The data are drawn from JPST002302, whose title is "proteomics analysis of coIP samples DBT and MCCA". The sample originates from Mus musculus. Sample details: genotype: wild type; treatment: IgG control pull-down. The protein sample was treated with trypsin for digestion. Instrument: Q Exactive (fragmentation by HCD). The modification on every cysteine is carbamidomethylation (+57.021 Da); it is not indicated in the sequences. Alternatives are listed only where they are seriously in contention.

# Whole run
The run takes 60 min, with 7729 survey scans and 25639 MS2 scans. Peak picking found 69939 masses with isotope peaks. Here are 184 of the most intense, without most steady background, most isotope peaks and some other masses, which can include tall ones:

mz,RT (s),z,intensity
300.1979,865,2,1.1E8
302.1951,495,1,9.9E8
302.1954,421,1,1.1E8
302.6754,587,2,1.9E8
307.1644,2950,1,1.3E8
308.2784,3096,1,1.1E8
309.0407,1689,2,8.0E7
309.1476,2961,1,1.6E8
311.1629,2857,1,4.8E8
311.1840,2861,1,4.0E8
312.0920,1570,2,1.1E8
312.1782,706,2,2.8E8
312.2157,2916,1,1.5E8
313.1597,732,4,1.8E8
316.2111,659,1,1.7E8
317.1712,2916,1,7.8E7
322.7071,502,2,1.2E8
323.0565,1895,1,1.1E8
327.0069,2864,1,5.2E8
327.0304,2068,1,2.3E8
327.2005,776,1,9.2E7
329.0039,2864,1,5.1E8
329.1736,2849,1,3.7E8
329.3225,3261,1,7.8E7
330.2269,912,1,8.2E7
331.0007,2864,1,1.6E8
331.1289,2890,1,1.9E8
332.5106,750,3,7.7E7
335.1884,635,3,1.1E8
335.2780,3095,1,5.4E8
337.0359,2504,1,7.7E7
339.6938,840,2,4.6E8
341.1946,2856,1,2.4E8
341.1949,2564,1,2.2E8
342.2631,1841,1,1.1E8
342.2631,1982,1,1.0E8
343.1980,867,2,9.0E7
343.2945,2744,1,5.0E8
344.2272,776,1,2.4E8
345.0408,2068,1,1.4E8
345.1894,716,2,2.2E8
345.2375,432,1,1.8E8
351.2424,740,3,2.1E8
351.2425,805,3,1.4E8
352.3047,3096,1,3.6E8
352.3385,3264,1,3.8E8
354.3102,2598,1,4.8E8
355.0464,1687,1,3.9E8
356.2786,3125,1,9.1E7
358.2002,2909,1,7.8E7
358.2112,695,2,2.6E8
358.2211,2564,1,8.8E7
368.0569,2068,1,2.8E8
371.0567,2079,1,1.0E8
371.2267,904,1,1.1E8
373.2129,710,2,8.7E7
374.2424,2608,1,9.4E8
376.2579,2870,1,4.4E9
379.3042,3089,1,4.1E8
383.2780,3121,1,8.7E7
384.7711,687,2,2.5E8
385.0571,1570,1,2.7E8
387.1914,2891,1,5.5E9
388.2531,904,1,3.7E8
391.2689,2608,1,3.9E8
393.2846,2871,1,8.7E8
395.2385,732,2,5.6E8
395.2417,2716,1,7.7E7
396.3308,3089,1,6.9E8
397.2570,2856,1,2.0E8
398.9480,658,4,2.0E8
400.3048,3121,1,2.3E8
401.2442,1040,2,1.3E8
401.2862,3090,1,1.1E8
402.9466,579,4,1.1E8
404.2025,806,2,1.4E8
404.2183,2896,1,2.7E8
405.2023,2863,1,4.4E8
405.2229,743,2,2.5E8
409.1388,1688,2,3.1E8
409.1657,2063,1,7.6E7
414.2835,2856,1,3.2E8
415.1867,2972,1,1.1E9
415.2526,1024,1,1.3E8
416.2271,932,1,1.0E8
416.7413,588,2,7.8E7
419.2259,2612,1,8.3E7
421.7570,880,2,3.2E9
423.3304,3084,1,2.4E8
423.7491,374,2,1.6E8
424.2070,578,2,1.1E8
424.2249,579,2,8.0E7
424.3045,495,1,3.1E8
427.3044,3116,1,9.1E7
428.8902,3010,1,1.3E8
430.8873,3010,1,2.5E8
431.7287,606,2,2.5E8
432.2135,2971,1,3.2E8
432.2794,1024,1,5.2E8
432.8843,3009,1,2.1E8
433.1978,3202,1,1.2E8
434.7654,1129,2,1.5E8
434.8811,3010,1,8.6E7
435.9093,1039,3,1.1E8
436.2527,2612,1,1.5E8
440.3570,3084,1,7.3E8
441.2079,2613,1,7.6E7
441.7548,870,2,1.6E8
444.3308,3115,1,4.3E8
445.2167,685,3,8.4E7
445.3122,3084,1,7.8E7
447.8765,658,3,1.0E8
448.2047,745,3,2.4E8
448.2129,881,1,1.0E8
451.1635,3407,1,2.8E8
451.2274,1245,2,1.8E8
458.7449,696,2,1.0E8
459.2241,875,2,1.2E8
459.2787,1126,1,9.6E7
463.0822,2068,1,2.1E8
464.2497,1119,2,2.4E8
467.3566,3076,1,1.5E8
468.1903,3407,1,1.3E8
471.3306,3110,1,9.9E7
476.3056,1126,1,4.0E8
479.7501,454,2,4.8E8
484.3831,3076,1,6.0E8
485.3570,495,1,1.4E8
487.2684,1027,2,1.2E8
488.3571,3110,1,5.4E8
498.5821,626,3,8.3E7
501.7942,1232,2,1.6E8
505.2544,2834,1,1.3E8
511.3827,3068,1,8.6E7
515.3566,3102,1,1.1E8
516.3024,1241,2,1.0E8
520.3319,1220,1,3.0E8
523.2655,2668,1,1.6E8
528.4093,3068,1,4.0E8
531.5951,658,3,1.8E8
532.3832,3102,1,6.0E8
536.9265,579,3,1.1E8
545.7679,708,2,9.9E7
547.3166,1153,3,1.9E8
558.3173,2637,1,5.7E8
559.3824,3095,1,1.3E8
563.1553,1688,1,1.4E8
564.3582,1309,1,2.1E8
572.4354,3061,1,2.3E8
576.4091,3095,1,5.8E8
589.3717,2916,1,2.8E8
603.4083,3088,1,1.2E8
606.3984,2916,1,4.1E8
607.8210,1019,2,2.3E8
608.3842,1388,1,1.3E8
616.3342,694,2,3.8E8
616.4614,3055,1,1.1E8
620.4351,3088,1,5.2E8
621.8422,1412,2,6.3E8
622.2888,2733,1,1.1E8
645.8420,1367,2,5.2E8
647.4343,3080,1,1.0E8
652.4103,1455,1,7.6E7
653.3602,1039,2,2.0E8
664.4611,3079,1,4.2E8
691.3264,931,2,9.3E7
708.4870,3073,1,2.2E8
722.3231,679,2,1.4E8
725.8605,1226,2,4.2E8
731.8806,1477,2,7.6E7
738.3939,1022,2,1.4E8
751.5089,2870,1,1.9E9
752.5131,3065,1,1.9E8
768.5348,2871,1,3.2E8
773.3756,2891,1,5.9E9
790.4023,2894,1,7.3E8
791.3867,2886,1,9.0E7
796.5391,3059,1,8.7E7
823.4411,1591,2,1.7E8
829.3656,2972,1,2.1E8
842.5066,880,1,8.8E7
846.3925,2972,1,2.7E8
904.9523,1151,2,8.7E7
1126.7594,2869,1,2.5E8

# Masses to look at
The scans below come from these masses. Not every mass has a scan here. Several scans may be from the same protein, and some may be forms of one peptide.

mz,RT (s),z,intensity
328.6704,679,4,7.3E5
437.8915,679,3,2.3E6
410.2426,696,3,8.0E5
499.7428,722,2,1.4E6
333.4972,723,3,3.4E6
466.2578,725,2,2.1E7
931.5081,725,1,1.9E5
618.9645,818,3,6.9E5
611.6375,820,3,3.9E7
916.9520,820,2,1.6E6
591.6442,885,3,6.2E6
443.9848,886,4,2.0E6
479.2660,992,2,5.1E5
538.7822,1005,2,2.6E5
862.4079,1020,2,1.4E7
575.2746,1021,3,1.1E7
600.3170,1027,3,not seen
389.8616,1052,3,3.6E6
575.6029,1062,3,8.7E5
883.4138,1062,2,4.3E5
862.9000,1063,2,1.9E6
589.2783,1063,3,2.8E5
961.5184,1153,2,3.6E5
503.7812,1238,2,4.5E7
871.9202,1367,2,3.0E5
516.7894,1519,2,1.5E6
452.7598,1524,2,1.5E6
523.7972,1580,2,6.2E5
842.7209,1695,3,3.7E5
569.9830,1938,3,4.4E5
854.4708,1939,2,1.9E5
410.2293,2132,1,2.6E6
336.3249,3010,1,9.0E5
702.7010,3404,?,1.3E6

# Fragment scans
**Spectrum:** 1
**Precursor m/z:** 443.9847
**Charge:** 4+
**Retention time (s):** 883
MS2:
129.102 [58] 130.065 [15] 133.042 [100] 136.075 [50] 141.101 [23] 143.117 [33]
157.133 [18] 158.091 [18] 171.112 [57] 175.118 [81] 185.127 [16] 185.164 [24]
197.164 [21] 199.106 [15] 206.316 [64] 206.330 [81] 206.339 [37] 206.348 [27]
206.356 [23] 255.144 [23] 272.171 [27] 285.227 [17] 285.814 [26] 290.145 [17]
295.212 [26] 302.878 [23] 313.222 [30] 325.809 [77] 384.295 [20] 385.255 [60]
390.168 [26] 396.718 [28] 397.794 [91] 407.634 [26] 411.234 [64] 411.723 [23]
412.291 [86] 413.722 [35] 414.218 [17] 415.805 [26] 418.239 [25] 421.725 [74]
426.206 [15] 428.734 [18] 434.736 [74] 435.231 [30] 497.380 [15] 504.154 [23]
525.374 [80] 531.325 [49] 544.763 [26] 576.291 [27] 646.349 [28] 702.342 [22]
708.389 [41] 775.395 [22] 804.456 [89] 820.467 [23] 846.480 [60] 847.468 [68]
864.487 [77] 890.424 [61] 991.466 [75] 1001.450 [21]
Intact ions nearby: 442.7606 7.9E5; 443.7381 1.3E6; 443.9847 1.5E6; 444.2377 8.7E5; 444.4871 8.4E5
Proposed peptides: {"KAIVICPTDEDLKDR": 0.99}
Source protein: Heterogeneous nuclear ribonucleoprotein U-like protein 1 (Hnrnpul1, Q8VDM6)
Peak labels:
- 175.118: y1+
- 290.145: y2+
- 418.239: y3+
- 531.325: y4+
- 646.349: y5+
- 775.395: y6+
- 890.424: y7+
- 991.466: y8+
- 544.763: y9++
- 313.222: b3+
- 412.291: b4+
- 525.374: b5+
- 158.091: y1-NH3+
- 295.212: b3-H2O+
- 285.227: a3+
- 384.295: a4+
- 497.380: a5+
- 133.042: immonium C(cam)

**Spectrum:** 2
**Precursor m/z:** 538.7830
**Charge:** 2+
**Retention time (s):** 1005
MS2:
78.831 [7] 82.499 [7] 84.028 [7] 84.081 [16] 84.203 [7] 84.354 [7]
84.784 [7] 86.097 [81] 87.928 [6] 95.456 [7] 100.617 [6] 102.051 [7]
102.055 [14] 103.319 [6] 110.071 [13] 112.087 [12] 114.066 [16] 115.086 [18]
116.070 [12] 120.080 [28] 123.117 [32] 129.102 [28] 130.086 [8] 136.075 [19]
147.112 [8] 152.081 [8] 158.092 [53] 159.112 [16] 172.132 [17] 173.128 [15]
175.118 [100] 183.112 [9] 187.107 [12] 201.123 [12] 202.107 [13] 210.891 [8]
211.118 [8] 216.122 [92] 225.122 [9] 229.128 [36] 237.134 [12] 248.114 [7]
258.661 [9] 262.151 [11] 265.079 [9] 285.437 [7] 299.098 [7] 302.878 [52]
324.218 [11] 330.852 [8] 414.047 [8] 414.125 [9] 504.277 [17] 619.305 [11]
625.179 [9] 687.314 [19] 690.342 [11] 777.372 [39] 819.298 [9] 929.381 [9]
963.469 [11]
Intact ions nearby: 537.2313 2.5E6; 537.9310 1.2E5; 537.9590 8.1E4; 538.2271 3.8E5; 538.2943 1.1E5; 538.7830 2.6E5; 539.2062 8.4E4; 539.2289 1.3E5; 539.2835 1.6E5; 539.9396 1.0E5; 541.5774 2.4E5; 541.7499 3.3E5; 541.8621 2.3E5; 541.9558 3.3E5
Proposed peptides: {"LSVSADLESR": 0.99}
Source protein: ATP-binding cassette sub-family F member 3 (Abcf3, Q8K268)
Peak labels:
- 175.118: y1+
- 262.151: y2+
- 504.277: y4+
- 619.305: y5+
- 690.342: y6+
- 777.372: y7+
- 963.469: y9+
- 201.123: b2+
- 158.092: y1-NH3+
- 183.112: b2-H2O+
- 173.128: a2+
- 86.097: immonium L/I
- 102.055: immonium E
- 112.087: immonium R-NH3

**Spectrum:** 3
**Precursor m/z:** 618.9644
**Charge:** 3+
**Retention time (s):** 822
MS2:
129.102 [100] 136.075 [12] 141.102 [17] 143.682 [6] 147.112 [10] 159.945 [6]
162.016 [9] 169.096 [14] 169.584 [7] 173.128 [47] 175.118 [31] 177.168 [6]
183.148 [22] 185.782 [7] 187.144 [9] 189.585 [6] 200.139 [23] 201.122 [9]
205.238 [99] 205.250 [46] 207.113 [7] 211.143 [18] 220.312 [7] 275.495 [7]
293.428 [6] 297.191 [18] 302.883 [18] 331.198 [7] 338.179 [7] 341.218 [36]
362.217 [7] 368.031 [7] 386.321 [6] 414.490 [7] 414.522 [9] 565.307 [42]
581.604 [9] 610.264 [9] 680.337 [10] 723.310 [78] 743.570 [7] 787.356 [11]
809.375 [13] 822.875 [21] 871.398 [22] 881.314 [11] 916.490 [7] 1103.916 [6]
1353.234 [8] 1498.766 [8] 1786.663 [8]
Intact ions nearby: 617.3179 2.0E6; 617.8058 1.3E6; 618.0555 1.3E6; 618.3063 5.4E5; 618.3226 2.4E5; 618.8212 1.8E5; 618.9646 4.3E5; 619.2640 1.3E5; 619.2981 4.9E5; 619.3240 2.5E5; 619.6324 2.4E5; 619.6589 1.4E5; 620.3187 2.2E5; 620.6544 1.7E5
Proposed peptides: {"LPAKPEVSSDEDVQYR with a sodium ion in place of a proton (+21.982 Da) (unlocalised)": 0.90}
Source protein: Trifunctional enzyme subunit alpha, mitochondrial (Hadha, Q8BMS1)
Peak labels:
- 175.118: y1+
- 338.179: y2+
- 565.307: y4+
- 680.337: y5+
- 809.375: y6+
- 610.264: y10++
- 723.310: y12++
- 787.356: y13++
- 822.875: y14++
- 871.398: y15++
- 211.143: b2+
- 183.148: a2+
- 297.191: PAK internal
- 136.075: immonium Y

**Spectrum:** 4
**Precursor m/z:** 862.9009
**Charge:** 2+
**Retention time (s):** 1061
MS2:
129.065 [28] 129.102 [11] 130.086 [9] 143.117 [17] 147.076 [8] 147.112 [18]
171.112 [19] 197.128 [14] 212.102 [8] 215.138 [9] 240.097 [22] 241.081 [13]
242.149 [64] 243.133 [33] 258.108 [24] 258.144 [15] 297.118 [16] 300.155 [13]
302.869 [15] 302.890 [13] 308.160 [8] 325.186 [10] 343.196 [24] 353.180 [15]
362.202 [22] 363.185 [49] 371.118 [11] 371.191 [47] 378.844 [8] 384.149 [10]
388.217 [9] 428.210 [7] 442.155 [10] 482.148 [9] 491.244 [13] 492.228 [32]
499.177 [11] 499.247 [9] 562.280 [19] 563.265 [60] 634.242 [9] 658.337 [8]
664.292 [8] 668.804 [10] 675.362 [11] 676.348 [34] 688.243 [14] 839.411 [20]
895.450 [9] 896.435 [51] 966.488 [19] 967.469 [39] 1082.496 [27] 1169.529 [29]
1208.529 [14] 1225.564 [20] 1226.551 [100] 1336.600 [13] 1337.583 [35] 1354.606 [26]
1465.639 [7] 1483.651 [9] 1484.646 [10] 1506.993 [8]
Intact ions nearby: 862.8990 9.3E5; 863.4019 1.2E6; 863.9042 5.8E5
Proposed peptides: {"AGLEQGSDAGYLAESQ[+0.9840]K": 0.95}
Source protein: Trifunctional enzyme subunit alpha, mitochondrial (Hadha, Q8BMS1)
Peak labels:
- 147.112: y1+
- 363.185: y3+
- 492.228: y4+
- 563.265: y5+
- 676.348: y6+
- 839.411: y7+
- 896.435: y8+
- 967.469: y9+
- 1082.496: y10+
- 1169.529: y11+
- 1226.551: y12+
- 1354.606: y13+
- 1483.651: y14+
- 129.065: b2+
- 242.149: b3+
- 371.191: b4+
- 499.247: b5+
- 129.102: y1-H2O+
- 130.086: y1-NH3+
- 258.144: y2-H2O+
- 658.337: y6-H2O+
- 1208.529: y12-H2O+
- 1336.600: y13-H2O+
- 1337.583: y13-NH3+
- 668.804: y13-H2O++
- 1465.639: y14-H2O+
- 353.180: b4-H2O+
- 343.196: a4+
- 143.117: GL-CO internal
- 171.112: GL internal
- 215.138: LE-CO internal
- 240.097: EQ-H2O internal
- 243.133: LE internal
- 258.108: EQ internal
- 300.155: GLE internal
- 428.210: GLEQ internal
- 1484.646: y14+ isotope

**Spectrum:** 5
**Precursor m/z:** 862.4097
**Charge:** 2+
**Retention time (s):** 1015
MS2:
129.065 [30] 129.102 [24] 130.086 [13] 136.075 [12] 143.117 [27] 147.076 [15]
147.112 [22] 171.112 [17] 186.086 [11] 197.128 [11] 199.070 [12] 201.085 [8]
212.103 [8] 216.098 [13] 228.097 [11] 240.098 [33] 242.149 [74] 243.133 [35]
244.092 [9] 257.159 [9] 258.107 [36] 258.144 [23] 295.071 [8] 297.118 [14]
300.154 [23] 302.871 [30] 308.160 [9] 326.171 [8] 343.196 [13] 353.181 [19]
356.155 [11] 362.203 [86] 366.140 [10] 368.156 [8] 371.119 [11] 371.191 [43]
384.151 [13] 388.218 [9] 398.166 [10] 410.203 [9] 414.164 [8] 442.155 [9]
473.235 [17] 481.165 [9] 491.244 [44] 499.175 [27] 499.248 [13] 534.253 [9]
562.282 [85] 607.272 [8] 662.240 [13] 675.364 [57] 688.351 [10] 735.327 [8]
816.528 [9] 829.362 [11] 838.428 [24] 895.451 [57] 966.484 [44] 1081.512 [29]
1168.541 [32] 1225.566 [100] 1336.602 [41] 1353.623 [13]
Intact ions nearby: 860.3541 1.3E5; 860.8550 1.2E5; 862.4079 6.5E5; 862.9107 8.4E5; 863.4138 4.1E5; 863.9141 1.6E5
Relative to scan 4, this peptide measures about 0.98 Da lighter. The peaks in common include scan 4's b2+, b3+, b4+, b5+ and y1+. Shifted by that mass: that scan's y3+ to 362.203, y4+ to 491.244, y5+ to 562.282, y6+ to 675.364, y7+ to 838.428.
Proposed peptides: {"AGLEQGSDAGYLAESQK": 0.99}
Source protein: Trifunctional enzyme subunit alpha, mitochondrial (Hadha, Q8BMS1)
Peak labels:
- 147.112: y1+
- 362.203: y3+
- 491.244: y4+
- 562.282: y5+
- 675.364: y6+
- 838.428: y7+
- 895.451: y8+
- 966.484: y9+
- 1081.512: y10+
- 1168.541: y11+
- 1225.566: y12+
- 1353.623: y13+
- 129.065: b2+
- 242.149: b3+
- 371.191: b4+
- 499.248: b5+
- 829.362: b9+
- 129.102: y1-H2O+
- 130.086: y1-NH3+
- 257.159: y2-H2O+
- 258.144: y2-NH3+
- 473.235: y4-H2O+
- 1336.602: y13-NH3+
- 353.181: b4-H2O+
- 343.196: a4+
- 143.117: GL-CO internal
- 171.112: GL internal
- 186.086: QG internal
- 201.085: AE internal
- 216.098: SQ internal
- 240.098: EQ-H2O internal
- 243.133: LE internal
- 244.092: DAG internal
- 258.107: EQ internal
- 300.154: GLE internal
- 136.075: immonium Y

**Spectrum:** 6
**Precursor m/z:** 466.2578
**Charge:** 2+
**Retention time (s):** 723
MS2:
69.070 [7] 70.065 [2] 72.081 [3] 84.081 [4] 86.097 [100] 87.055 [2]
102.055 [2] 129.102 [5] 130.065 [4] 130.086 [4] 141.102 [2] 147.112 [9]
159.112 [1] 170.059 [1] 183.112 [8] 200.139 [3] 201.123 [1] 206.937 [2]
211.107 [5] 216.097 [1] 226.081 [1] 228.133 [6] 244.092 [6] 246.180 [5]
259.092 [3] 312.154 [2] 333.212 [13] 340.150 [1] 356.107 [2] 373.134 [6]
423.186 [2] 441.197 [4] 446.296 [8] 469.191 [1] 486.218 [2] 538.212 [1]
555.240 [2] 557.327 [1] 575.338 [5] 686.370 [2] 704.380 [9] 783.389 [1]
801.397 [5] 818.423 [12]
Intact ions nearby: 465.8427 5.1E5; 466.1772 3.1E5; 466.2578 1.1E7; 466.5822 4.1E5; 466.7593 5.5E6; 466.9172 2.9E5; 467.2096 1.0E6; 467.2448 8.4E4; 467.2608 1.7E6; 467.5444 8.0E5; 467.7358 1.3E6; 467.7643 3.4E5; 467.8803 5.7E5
Proposed peptides: {"INEEISVK": 0.99}
Source protein: Heterogeneous nuclear ribonucleoprotein U-like protein 1 (Hnrnpul1, Q8VDM6)
Peak labels:
- 147.112: y1+
- 246.180: y2+
- 333.212: y3+
- 446.296: y4+
- 575.338: y5+
- 704.380: y6+
- 818.423: y7+
- 228.133: b2+
- 486.218: b4+
- 129.102: y1-H2O+
- 130.086: y1-NH3+
- 557.327: y5-H2O+
- 686.370: y6-H2O+
- 801.397: y7-NH3+
- 211.107: b2-NH3+
- 340.150: b3-NH3+
- 469.191: b4-NH3+
- 200.139: a2+
- 183.112: IS-H2O internal
- 201.123: IS internal
- 216.097: NE-CO internal
- 226.081: NE-H2O internal
- 244.092: NE internal
- 259.092: EE internal
- 373.134: NEE internal
- 72.081: immonium V
- 84.081: immonium K-NH3
- 86.097: immonium L/I
- 87.055: immonium N
- 102.055: immonium E

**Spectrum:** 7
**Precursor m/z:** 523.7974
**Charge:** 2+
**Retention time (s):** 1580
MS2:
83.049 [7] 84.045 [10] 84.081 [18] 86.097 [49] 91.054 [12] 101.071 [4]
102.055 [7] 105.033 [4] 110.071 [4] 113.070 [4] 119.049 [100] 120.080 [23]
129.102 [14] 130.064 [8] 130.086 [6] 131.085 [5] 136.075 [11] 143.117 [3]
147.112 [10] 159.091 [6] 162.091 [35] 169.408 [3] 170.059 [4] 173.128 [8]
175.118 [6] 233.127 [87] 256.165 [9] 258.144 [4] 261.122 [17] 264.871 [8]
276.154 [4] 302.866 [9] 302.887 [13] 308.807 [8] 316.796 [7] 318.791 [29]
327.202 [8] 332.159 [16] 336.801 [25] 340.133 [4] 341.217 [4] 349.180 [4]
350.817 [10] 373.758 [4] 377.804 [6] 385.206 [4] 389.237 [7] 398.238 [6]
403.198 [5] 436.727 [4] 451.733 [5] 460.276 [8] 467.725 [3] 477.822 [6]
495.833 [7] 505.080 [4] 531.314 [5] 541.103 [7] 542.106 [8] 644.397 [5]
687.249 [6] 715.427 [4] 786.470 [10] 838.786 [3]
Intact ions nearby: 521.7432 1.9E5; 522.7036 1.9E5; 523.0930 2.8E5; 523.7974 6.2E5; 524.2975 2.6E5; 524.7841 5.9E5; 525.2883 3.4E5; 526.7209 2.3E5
Proposed peptides: {"[+26.0157]-AYAALAALEK": 0.85}
Source protein: Interleukin enhancer-binding factor 3 (Ilf3, Q9Z1X4)
Peak labels:
- 147.112: y1+
- 276.154: y2+
- 389.237: y3+
- 460.276: y4+
- 531.314: y5+
- 644.397: y6+
- 715.427: y7+
- 786.470: y8+
- 261.122: b2+
- 332.159: b3+
- 403.198: b4+
- 129.102: y1-H2O+
- 130.086: y1-NH3+
- 258.144: y2-H2O+
- 233.127: a2+
- 256.165: AAL internal
- 327.202: AALA internal
- 385.206: AALE internal
- 84.045: immonium E-H2O
- 84.081: immonium K-NH3
- 86.097: immonium L/I
- 102.055: immonium E
- 136.075: immonium Y

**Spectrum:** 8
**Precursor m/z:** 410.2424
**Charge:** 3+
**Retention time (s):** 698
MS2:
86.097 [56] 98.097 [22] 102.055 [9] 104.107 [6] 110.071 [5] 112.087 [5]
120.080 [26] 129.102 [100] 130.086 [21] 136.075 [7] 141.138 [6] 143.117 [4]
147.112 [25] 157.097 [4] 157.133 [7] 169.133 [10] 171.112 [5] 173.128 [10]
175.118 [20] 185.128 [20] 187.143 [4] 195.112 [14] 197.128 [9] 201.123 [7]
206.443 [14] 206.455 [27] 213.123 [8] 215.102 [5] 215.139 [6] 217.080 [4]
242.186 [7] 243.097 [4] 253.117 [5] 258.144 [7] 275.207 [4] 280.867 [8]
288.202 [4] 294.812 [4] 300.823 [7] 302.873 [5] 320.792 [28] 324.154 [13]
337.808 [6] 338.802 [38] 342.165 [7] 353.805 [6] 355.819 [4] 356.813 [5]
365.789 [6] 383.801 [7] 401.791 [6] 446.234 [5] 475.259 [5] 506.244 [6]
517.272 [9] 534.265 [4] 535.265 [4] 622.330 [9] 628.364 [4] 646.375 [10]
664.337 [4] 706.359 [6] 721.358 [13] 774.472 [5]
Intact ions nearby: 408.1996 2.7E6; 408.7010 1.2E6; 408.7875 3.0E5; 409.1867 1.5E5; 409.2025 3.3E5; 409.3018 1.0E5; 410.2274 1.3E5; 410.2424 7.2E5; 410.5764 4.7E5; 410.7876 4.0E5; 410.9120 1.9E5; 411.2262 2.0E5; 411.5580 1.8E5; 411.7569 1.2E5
Proposed peptides: {"[+26.0157]-VSELKEELKK": 0.85}
Source protein: Heterogeneous nuclear ribonucleoprotein U (Hnrnpu, Q8VEK3)
Peak labels:
- 147.112: y1+
- 275.207: y2+
- 646.375: y5+
- 774.472: y6+
- 213.123: b2+
- 342.165: b3+
- 129.102: y1-H2O+
- 130.086: y1-NH3+
- 628.364: y5-H2O+
- 195.112: b2-H2O+
- 324.154: b3-H2O+
- 98.097: a1+
- 185.128: a2+
- 86.097: immonium L/I
- 102.055: immonium E

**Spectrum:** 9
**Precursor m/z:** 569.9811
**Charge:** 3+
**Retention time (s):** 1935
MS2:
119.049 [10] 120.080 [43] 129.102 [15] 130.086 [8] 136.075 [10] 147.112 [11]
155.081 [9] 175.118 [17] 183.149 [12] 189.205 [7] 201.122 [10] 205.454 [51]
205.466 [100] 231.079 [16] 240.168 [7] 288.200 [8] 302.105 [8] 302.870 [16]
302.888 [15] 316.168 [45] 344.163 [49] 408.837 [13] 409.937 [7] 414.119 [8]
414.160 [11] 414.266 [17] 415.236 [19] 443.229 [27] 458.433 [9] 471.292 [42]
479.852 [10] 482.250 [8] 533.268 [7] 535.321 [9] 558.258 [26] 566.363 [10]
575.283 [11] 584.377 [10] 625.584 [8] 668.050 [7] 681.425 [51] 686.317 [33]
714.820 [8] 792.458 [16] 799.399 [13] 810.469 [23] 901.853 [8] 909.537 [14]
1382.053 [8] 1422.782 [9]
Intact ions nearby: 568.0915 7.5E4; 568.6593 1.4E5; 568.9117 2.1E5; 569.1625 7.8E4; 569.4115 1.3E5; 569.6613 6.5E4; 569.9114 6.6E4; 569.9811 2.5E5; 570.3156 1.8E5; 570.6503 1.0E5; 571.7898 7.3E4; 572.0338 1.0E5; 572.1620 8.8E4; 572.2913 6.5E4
Proposed peptides: {"[+26.0157]-M[+15.9949]GLVDQLVEPLGPGIK": 0.90}
Source protein: Trifunctional enzyme subunit alpha, mitochondrial (Hadha, Q8BMS1)
Peak labels:
- 147.112: y1+
- 414.266: y4+
- 471.292: y5+
- 584.377: y6+
- 681.425: y7+
- 810.469: y8+
- 909.537: y9+
- 231.079: b2+
- 344.163: b3+
- 443.229: b4+
- 558.258: b5+
- 686.317: b6+
- 799.399: b7+
- 129.102: y1-H2O+
- 130.086: y1-NH3+
- 792.458: y8-H2O+
- 316.168: a3+
- 415.236: a4+
- 155.081: GP internal
- 535.321: PLGPGI internal

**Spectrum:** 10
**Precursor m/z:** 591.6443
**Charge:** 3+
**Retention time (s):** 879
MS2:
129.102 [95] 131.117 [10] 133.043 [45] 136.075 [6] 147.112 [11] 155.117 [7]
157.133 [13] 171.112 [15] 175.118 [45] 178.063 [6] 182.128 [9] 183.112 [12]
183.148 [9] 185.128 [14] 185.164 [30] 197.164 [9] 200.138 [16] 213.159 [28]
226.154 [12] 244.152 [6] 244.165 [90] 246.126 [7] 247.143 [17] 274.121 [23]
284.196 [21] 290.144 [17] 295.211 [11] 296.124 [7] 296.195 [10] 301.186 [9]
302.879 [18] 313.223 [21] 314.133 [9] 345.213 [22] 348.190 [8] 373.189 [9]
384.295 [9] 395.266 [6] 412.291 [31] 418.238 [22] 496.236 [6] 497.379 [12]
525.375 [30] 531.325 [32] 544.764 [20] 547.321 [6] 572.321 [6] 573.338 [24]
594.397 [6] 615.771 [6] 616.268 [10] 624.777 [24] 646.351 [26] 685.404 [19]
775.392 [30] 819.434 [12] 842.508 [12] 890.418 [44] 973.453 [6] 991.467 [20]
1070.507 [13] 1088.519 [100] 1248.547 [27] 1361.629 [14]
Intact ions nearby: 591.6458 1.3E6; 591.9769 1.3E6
The same neutral mass as scan 1, in a different charge state and at about the same time. Shared peaks include that scan's y2+, y3+, y4+, y5+, y6+, y7+, y8+ and y9++.
Proposed peptides: {"KAIVICPTDEDLKDR": 0.99}
Source protein: Heterogeneous nuclear ribonucleoprotein U-like protein 1 (Hnrnpul1, Q8VDM6)
Peak labels:
- 175.118: y1+
- 290.144: y2+
- 418.238: y3+
- 531.325: y4+
- 646.351: y5+
- 775.392: y6+
- 890.418: y7+
- 991.467: y8+
- 496.236: y8++
- 1088.519: y9+
- 544.764: y9++
- 1248.547: y10+
- 624.777: y10++
- 1361.629: y11+
- 200.138: b2+
- 313.223: b3+
- 412.291: b4+
- 525.375: b5+
- 685.404: b6+
- 973.453: y8-H2O+
- 1070.507: y9-H2O+
- 615.771: y10-H2O++
- 616.268: y10-NH3++
- 182.128: b2-H2O+
- 183.112: b2-NH3+
- 295.211: b3-H2O+
- 296.195: b3-NH3+
- 395.266: b4-NH3+
- 384.295: a4+
- 497.379: a5+
- 157.133: AI-CO internal
- 185.128: AI internal
- 185.164: IV-CO internal
- 213.159: IV internal
- 246.126: IC-CO internal
- 274.121: IC internal
- 284.196: AIV internal
- 296.124: PTD-H2O internal
- 314.133: PTD internal
- 373.189: VIC internal
- 133.043: immonium C(cam)

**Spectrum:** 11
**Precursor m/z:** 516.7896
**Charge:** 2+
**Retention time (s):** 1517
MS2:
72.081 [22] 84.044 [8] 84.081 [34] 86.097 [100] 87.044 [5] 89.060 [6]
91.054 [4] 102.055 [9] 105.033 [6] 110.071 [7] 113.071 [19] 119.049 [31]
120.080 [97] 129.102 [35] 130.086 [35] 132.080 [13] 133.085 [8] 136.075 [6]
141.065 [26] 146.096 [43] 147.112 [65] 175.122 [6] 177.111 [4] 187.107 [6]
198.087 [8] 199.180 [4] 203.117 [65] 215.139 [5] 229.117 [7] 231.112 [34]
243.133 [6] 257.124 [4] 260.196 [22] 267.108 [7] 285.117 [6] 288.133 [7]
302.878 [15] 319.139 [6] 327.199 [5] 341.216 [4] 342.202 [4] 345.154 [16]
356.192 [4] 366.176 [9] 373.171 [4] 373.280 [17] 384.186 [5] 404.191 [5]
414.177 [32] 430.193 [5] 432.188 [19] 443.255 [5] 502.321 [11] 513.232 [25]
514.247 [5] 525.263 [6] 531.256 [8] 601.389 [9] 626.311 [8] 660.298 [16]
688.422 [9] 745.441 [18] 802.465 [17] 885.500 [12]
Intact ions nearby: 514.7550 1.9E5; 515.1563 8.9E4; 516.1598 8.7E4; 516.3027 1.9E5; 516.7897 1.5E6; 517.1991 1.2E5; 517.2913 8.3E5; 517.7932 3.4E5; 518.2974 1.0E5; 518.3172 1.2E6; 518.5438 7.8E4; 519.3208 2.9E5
Proposed peptides: not identified

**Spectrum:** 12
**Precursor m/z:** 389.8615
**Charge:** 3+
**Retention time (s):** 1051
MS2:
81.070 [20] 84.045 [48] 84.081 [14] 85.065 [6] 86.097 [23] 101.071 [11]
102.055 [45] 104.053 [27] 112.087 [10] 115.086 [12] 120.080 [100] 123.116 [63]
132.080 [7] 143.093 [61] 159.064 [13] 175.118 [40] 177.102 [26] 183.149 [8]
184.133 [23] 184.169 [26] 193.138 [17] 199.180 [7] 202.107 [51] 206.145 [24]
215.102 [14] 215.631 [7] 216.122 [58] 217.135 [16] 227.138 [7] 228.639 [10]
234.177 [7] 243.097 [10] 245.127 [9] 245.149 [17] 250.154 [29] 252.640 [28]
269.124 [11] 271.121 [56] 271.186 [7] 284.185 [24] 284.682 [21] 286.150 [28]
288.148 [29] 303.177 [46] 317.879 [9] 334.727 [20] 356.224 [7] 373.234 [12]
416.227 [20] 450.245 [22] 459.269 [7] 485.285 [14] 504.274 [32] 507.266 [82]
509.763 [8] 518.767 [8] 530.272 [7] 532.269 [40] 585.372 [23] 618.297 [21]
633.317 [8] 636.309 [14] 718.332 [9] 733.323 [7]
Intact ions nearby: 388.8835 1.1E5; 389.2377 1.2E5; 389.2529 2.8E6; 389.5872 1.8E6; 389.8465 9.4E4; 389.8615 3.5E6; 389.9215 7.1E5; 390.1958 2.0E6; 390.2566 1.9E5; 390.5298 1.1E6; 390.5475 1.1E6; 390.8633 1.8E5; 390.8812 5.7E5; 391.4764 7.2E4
Proposed peptides: {"MRPFEGFQR": 0.99}
Source protein: Heterogeneous nuclear ribonucleoprotein U-like protein 1 (Hnrnpul1, Q8VDM6)
Peak labels:
- 175.118: y1+
- 303.177: y2+
- 450.245: y3+
- 507.266: y4+
- 636.309: y5+
- 518.767: y8++
- 288.148: b2+
- 532.269: b4+
- 718.332: b6+
- 286.150: y2-NH3+
- 618.297: y5-H2O+
- 509.763: y8-H2O++
- 271.121: b2-NH3+
- 504.274: a4+
- 530.272: RPFE internal
- 84.045: immonium E-H2O
- 101.071: immonium Q
- 102.055: immonium E
- 104.053: immonium M
- 112.087: immonium R-NH3
- 120.080: immonium F

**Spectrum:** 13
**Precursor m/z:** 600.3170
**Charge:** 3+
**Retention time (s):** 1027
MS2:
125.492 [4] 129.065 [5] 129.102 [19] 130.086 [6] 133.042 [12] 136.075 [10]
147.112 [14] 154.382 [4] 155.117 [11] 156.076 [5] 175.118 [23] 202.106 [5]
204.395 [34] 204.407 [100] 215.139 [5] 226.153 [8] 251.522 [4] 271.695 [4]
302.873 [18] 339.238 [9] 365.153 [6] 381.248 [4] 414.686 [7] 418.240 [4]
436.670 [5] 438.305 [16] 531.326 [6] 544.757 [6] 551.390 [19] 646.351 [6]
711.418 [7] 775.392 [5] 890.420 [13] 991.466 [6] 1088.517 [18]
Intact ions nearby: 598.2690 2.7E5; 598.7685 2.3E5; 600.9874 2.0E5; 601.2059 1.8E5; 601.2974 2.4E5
Relative to scan 10, this peptide measures about 26.02 Da heavier. The peaks in common include scan 10's y3+, y4+, y5+, y6+, y7+, y8+, y9+ and y9++. Moved by the same mass: that scan's b2+ to 226.153, b3+ to 339.238, b4+ to 438.305, b5+ to 551.390, b6+ to 711.418.
Proposed peptides: {"[+26.0157]-KAIVICPTDEDLKDR": 0.85}
Source protein: Heterogeneous nuclear ribonucleoprotein U-like protein 1 (Hnrnpul1, Q8VDM6)
Peak labels:
- 175.118: y1+
- 418.240: y3+
- 531.326: y4+
- 646.351: y5+
- 775.392: y6+
- 890.420: y7+
- 991.466: y8+
- 1088.517: y9+
- 544.757: y9++
- 155.117: b1+
- 226.153: b2+
- 339.238: b3+
- 438.305: b4+
- 551.390: b5+
- 711.418: b6+
- 133.042: immonium C(cam)

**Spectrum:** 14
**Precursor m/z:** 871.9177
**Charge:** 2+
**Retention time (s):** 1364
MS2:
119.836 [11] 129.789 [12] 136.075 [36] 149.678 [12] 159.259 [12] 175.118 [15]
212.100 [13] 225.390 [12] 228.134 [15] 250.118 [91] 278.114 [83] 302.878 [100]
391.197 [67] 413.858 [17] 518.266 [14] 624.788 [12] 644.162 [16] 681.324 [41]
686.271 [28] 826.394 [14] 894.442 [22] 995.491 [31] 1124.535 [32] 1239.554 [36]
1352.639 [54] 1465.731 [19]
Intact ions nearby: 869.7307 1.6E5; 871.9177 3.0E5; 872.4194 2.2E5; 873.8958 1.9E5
Proposed peptides: {"NYILDQ[+0.9840]TNVYGSAQR": 0.99}
Source protein: Heterogeneous nuclear ribonucleoprotein U-like protein 1 (Hnrnpul1, Q8VDM6)
Peak labels:
- 175.118: y1+
- 518.266: y5+
- 681.324: y6+
- 894.442: y8+
- 995.491: y9+
- 1124.535: y10+
- 1239.554: y11+
- 1352.639: y12+
- 1465.731: y13+
- 278.114: b2+
- 391.197: b3+
- 250.118: a2+
- 136.075: immonium Y

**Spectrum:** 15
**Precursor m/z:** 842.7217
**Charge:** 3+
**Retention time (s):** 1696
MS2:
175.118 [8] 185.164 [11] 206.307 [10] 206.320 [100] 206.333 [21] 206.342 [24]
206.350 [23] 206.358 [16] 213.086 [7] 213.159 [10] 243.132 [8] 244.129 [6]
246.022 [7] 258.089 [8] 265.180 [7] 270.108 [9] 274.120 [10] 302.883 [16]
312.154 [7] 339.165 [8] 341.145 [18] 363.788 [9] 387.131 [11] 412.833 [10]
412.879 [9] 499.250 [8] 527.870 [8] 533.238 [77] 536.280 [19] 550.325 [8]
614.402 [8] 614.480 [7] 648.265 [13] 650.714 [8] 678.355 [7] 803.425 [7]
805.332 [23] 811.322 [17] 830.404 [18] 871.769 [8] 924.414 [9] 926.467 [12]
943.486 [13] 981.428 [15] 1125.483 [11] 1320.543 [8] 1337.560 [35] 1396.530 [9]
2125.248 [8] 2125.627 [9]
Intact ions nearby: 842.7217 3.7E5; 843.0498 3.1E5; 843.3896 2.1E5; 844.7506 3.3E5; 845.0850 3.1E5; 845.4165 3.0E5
Proposed peptides: {"VLECLASGIVM[+15.9949]PDGSGIYDPCEK": 0.90}
Source protein: Interleukin enhancer-binding factor 3 (Ilf3, Q9Z1X4)
Peak labels:
- 533.238: y4+
- 648.265: y5+
- 811.322: y6+
- 924.414: y7+
- 981.428: y8+
- 1125.483: y10+
- 1337.560: y12+
- 213.159: b2+
- 830.404: b8+
- 943.486: b9+
- 1320.543: y12-NH3+
- 185.164: a2+
- 270.108: PDG internal
- 387.131: PCE internal

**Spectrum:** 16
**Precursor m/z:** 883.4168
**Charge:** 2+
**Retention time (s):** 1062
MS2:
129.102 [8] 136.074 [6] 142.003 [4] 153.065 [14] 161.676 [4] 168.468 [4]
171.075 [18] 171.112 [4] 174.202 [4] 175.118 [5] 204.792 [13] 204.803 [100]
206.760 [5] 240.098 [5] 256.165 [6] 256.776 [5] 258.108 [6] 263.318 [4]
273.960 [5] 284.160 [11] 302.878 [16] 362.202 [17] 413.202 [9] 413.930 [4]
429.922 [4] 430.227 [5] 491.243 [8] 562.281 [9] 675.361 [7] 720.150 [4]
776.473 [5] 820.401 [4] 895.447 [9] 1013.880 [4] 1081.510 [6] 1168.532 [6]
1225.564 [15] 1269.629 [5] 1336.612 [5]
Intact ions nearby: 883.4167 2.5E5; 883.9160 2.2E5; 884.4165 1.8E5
Compared with scan 5, this peptide measures about 42.01 Da heavier. Shared peaks include scan 5's y3+, y4+, y5+, y6+, y8+, y10+, y11+ and y12+. Shifted by that mass: scan 5's b2+ to 171.075, b3+ to 284.160, b4+ to 413.202.
Proposed peptides: {"[+42.0106]-AGLEQGSDAGYLAESQK": 0.85}
Source protein: Trifunctional enzyme subunit alpha, mitochondrial (Hadha, Q8BMS1)
Peak labels:
- 362.202: y3+
- 491.243: y4+
- 562.281: y5+
- 675.361: y6+
- 895.447: y8+
- 1081.510: y10+
- 1168.532: y11+
- 1225.564: y12+
- 171.075: b2+
- 284.160: b3+
- 413.202: b4+
- 129.102: y1-H2O+
- 153.065: b2-H2O+
- 256.165: a3+
- 136.074: immonium Y

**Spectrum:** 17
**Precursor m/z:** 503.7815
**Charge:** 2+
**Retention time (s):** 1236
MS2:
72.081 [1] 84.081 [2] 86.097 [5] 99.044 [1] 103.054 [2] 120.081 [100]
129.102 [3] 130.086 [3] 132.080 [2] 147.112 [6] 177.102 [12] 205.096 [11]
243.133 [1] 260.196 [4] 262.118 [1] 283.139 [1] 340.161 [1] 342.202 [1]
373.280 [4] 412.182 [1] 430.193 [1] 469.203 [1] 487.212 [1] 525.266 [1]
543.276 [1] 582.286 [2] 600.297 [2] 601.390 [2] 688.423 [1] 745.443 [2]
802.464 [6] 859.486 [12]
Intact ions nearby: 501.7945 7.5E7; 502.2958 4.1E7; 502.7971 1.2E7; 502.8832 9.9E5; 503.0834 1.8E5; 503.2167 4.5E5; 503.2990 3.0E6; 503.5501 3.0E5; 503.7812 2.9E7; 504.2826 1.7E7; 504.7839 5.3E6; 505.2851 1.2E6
Proposed peptides: {"FGGGSVELLK": 0.99}
Source protein: Trifunctional enzyme subunit alpha, mitochondrial (Hadha, Q8BMS1)
Peak labels:
- 147.112: y1+
- 260.196: y2+
- 373.280: y3+
- 601.390: y5+
- 688.423: y6+
- 745.443: y7+
- 802.464: y8+
- 859.486: y9+
- 205.096: b2+
- 262.118: b3+
- 129.102: y1-H2O+
- 130.086: y1-NH3+
- 177.102: a2+
- 243.133: EL internal
- 342.202: VEL internal
- 72.081: immonium V
- 84.081: immonium K-NH3
- 86.097: immonium L/I
- 120.081: immonium F

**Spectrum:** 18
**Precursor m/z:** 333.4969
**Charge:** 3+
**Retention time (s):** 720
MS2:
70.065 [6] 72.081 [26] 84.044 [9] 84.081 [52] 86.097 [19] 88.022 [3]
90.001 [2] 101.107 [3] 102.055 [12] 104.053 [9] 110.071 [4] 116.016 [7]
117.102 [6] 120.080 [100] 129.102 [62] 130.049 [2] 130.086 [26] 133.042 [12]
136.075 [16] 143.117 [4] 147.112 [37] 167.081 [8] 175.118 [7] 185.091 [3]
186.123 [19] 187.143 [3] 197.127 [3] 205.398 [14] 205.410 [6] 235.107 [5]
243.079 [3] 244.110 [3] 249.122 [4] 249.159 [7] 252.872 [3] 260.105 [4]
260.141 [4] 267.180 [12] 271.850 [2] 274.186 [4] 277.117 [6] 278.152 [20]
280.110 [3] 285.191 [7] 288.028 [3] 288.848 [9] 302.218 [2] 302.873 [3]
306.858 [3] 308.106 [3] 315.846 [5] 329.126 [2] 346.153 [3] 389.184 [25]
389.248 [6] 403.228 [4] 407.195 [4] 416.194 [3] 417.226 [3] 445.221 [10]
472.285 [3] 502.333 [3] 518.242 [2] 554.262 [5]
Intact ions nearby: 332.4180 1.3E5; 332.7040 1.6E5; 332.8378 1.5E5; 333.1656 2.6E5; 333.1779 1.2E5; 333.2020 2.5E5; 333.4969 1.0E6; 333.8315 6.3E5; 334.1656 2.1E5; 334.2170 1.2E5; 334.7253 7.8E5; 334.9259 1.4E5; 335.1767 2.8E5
Proposed peptides: {"GKVCFEMK": 0.99}
Source protein: Heterogeneous nuclear ribonucleoprotein U (Hnrnpu, Q8VEK3)
Peak labels:
- 147.112: y1+
- 278.152: y2+
- 407.195: y3+
- 554.262: y4+
- 186.123: b2+
- 285.191: b3+
- 445.221: b4+
- 129.102: y1-H2O+
- 130.086: y1-NH3+
- 260.141: y2-H2O+
- 389.184: y3-H2O+
- 267.180: b3-H2O+
- 417.226: a4+
- 249.122: FE-CO internal
- 260.105: VC internal
- 277.117: FE internal
- 280.110: CF-CO internal
- 308.106: CF internal
- 72.081: immonium V
- 84.044: immonium E-H2O
- 84.081: immonium K-NH3
- 101.107: immonium K
- 102.055: immonium E
- 104.053: immonium M
- 120.080: immonium F
- 133.042: immonium C(cam)

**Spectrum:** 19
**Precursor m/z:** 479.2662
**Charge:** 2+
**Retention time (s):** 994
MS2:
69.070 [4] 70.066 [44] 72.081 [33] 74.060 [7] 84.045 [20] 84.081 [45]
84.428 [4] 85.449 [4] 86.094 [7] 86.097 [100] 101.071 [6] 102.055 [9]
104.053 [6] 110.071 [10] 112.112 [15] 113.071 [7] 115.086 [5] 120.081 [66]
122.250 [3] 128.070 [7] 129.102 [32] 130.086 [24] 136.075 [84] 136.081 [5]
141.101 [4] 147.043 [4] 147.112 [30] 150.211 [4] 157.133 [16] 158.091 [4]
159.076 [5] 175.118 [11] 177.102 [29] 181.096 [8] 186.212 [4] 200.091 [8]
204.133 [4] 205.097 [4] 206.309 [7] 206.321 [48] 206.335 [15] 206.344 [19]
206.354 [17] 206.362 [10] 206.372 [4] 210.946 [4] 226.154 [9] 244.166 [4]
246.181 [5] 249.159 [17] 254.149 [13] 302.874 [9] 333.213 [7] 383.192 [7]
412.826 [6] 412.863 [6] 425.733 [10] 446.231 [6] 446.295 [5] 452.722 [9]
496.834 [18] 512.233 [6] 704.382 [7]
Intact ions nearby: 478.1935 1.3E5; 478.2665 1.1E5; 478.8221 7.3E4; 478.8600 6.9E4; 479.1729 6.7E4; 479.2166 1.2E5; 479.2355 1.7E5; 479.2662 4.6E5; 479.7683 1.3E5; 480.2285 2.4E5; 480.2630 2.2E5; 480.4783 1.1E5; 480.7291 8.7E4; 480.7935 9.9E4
Relative to scan 6, this peptide measures about 26.02 Da heavier. Recurring here: that scan's y1+, y2+, y3+, y4+ and y6+. Moved by the same mass: scan 6's b2+ to 254.149, b4+ to 512.233.
Proposed peptides: {"[+26.0157]-INEEISVK": 0.75}
Source protein: Heterogeneous nuclear ribonucleoprotein U-like protein 1 (Hnrnpul1, Q8VDM6), if the peptide is right
Peak labels:
- 147.112: y1+
- 246.181: y2+
- 333.213: y3+
- 446.295: y4+
- 704.382: y6+
- 254.149: b2+
- 383.192: b3+
- 512.233: b4+
- 129.102: y1-H2O+
- 130.086: y1-NH3+
- 112.112: a1+
- 226.154: a2+
- 72.081: immonium V
- 84.045: immonium E-H2O
- 84.081: immonium K-NH3
- 86.097: immonium L/I
- 102.055: immonium E

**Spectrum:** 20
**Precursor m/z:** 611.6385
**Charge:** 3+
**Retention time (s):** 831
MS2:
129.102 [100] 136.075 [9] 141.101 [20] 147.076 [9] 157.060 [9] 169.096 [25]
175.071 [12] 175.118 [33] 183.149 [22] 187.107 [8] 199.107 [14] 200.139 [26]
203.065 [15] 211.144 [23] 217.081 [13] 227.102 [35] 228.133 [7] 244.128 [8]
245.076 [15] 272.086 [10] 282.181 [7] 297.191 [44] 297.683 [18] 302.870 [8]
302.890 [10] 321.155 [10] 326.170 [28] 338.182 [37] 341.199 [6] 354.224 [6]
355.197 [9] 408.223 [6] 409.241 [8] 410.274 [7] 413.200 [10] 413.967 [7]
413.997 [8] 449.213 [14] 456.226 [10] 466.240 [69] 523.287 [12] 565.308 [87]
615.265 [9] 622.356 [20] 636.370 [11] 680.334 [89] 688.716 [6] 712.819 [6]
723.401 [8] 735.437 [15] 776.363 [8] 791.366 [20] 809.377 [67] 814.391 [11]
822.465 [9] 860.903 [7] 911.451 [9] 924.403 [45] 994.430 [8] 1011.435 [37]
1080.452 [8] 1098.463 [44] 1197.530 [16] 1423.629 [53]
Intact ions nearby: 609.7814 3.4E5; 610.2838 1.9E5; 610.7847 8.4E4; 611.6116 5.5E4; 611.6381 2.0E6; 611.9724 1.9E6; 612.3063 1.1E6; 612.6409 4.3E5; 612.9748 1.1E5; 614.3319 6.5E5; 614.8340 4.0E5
Compared with scan 3, this peptide measures about 21.98 Da lighter. Recurring here: scan 3's b2+, y1+, y2+, y4+, y5+ and y6+. Moved by the same mass, divided by the ion's charge: that scan's y13++ to 776.363.
Proposed peptides: {"LPAKPEVSSDEDVQYR": 0.99}
Source protein: Trifunctional enzyme subunit alpha, mitochondrial (Hadha, Q8BMS1)
Peak labels:
- 175.118: y1+
- 338.182: y2+
- 466.240: y3+
- 565.308: y4+
- 680.334: y5+
- 809.377: y6+
- 924.403: y7+
- 1011.435: y8+
- 1098.463: y9+
- 1197.530: y10+
- 1423.629: y12+
- 776.363: y13++
- 211.144: b2+
- 282.181: b3+
- 410.274: b4+
- 636.370: b6+
- 735.437: b7+
- 822.465: b8+
- 321.155: y2-NH3+
- 449.213: y3-NH3+
- 791.366: y6-H2O+
- 1080.452: y9-H2O+
- 183.149: a2+
- 141.101: PA-CO internal
- 147.076: SS-CO internal
- 157.060: SS-H2O internal
- 169.096: PA internal
- 175.071: SS internal
- 187.107: VS internal
- 199.107: PE-CO internal
- 200.139: AK internal
- 203.065: SD internal
- 217.081: DE-CO internal
- 227.102: PE internal
- 228.133: VQ internal
- 245.076: DE internal
- 297.191: PAK internal
- 326.170: PEV internal
- 355.197: KPE internal
- 413.200: PEVS internal
- 523.287: PAKPE internal
- 622.356: PAKPEV internal
- 136.075: immonium Y

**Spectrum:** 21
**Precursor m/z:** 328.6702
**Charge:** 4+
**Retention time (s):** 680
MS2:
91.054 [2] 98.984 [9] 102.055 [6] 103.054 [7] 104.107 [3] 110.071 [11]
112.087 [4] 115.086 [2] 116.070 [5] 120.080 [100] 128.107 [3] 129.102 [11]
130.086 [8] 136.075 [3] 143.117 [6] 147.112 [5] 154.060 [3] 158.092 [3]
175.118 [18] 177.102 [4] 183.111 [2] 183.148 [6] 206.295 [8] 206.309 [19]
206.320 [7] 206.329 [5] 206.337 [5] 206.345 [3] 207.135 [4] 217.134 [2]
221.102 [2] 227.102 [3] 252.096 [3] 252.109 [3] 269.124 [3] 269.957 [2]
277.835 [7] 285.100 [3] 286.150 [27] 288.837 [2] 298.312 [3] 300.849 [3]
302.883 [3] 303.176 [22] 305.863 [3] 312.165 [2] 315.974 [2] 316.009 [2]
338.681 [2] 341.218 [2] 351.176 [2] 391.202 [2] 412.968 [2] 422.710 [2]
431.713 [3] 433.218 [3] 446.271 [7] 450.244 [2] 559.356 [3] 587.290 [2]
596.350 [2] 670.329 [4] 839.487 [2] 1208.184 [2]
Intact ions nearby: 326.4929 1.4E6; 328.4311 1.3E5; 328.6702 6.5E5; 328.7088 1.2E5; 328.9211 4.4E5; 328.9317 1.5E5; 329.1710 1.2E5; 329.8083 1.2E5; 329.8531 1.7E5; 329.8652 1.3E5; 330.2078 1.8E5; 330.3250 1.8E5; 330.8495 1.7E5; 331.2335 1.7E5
Relative to scan 12, this peptide measures about 144.09 Da heavier. Shared peaks include that scan's y1+, y2+ and y3+.
Proposed peptides: {"KM[+15.9949]RPFEGFQR": 0.98}
Source protein: Heterogeneous nuclear ribonucleoprotein U-like protein 1 (Hnrnpul1, Q8VDM6)
Peak labels:
- 175.118: y1+
- 303.176: y2+
- 450.244: y3+
- 177.102: b4+++
- 338.681: b5++
- 431.713: b7++
- 158.092: y1-NH3+
- 286.150: y2-NH3+
- 433.218: y3-NH3+
- 422.710: b7-H2O++
- 102.055: immonium E
- 112.087: immonium R-NH3
- 120.080: immonium F

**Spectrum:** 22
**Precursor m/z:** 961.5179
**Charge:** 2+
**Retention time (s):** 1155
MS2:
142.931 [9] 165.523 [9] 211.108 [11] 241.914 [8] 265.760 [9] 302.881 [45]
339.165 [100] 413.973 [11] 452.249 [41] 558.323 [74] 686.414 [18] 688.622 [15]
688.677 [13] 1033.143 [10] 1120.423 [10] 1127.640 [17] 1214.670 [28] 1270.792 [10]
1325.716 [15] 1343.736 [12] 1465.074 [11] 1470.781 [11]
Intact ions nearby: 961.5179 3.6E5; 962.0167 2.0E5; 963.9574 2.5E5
Proposed peptides: {"Q[-17.0265]VQLQQSGGDLVKPGGSLK": 0.25, "QVQ[-17.0265]LQQSGGDLVKPGGSLK": 0.10}
Source protein: ScFv B8E5 protein (scFv B8E5, Q6KB05), if the peptide is right
Peak labels (best match):
- 558.323: y6+
- 686.414: y7+
- 1127.640: y12+
- 1214.670: y13+
- 1470.781: y15+
- 211.108: b2+
- 339.165: b3+
- 452.249: b4+

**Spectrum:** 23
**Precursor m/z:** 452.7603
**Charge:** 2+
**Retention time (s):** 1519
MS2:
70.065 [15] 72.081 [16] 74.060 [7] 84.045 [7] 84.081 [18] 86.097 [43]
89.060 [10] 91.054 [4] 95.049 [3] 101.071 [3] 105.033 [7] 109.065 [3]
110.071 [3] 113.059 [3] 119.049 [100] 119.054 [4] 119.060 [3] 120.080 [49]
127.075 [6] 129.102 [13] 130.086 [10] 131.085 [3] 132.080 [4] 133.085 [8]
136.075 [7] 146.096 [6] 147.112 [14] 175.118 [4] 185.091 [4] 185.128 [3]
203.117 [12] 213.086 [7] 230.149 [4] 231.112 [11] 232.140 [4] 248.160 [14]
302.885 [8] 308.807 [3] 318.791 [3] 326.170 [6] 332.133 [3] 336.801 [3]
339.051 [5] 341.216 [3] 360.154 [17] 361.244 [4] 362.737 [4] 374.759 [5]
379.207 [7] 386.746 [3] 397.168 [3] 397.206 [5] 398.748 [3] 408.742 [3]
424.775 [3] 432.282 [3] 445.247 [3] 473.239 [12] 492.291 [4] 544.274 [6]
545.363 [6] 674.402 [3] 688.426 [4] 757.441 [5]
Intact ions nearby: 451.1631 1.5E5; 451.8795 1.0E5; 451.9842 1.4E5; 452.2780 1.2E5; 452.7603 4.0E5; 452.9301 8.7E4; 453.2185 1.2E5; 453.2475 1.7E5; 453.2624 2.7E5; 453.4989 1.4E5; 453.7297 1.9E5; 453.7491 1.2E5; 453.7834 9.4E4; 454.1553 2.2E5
Proposed peptides: {"[+26.0157]-FGELALTK": 0.70}
Source protein: Trifunctional enzyme subunit alpha, mitochondrial (Hadha, Q8BMS1), if the peptide is right
Peak labels:
- 147.112: y1+
- 248.160: y2+
- 361.244: y3+
- 432.282: y4+
- 545.363: y5+
- 674.402: y6+
- 231.112: b2+
- 360.154: b3+
- 473.239: b4+
- 544.274: b5+
- 129.102: y1-H2O+
- 130.086: y1-NH3+
- 230.149: y2-H2O+
- 146.096: a1+
- 203.117: a2+
- 74.060: immonium T
- 84.045: immonium E-H2O
- 84.081: immonium K-NH3
- 86.097: immonium L/I
- 120.080: immonium F

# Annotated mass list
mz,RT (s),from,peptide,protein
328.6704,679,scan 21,KM[+15.9949]RPFEGFQR,Hnrnpul1
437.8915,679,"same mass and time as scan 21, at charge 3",KM[+15.9949]RPFEGFQR,Hnrnpul1
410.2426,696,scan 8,[+26.0157]-VSELKEELKK,Hnrnpu
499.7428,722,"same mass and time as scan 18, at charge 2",GKVCFEMK,Hnrnpu
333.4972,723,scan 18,GKVCFEMK,Hnrnpu
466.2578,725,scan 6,INEEISVK,Hnrnpul1
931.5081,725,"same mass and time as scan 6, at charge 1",INEEISVK,Hnrnpul1
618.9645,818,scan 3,"LPAKPEVSSDEDVQYR, carrying a sodium ion in place of a proton (+21.982 Da) at an undetermined site",Hadha
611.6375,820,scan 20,LPAKPEVSSDEDVQYR,Hadha
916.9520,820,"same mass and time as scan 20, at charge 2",LPAKPEVSSDEDVQYR,Hadha
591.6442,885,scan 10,KAIVICPTDEDLKDR,Hnrnpul1
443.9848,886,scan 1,KAIVICPTDEDLKDR,Hnrnpul1
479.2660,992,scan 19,[+26.0157]-INEEISVK (uncertain),"Hnrnpul1, if the peptide is right"
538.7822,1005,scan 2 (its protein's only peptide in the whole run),LSVSADLESR,Abcf3 (rests on one peptide)
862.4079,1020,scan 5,AGLEQGSDAGYLAESQK,Hadha
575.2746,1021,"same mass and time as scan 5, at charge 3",AGLEQGSDAGYLAESQK,Hadha
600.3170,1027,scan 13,[+26.0157]-KAIVICPTDEDLKDR,Hnrnpul1
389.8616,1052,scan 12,MRPFEGFQR,Hnrnpul1
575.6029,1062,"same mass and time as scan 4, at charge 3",AGLEQGSDAGYLAESQ[+0.9840]K,Hadha
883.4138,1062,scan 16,[+42.0106]-AGLEQGSDAGYLAESQK,Hadha
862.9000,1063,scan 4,AGLEQGSDAGYLAESQ[+0.9840]K,Hadha
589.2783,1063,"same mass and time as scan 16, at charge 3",[+42.0106]-AGLEQGSDAGYLAESQK,Hadha
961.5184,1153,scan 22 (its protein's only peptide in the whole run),Q[-17.0265]VQLQQSGGDLVKPGGSLK (only a guess),"scFv B8E5, if the peptide is right (rests on one peptide)"
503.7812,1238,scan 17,FGGGSVELLK,Hadha
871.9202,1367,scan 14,NYILDQ[+0.9840]TNVYGSAQR,Hnrnpul1
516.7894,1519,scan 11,unknown,-
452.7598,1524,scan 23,[+26.0157]-FGELALTK (uncertain),"Hadha, if the peptide is right"
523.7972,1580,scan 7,[+26.0157]-AYAALAALEK,Ilf3
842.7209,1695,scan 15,VLECLASGIVM[+15.9949]PDGSGIYDPCEK,Ilf3
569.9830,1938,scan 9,[+26.0157]-M[+15.9949]GLVDQLVEPLGPGIK,Hadha
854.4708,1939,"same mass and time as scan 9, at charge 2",[+26.0157]-M[+15.9949]GLVDQLVEPLGPGIK,Hadha
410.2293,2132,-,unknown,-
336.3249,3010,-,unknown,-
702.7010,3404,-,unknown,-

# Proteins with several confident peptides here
- Scans 1, 6, 10, 12, 13, 14 and 21: 5 peptides of Heterogeneous nuclear ribonucleoprotein U-like protein 1 (Hnrnpul1, Q8VDM6). These scans cover residues 264-271, 502-516 and 518-542 of its 859 residues. Scan 19 may belong here too.
- Scans 3, 4, 5, 9, 16, 17 and 20: 4 peptides of Trifunctional enzyme subunit alpha, mitochondrial (Hadha, Q8BMS1). These scans cover residues 215-230, 310-326, 611-620 and 661-676 of its 763 residues. Scan 23 may belong here too.
- Scans 7 and 15: 2 peptides of Interleukin enhancer-binding factor 3 (Ilf3, Q9Z1X4). These scans cover residues 275-297 and 578-587 of its 898 residues.
- Scans 8 and 18: 2 peptides of Heterogeneous nuclear ribonucleoprotein U (Hnrnpu, Q8VEK3). These scans cover residues 13-22 and 308-315 of its 800 residues.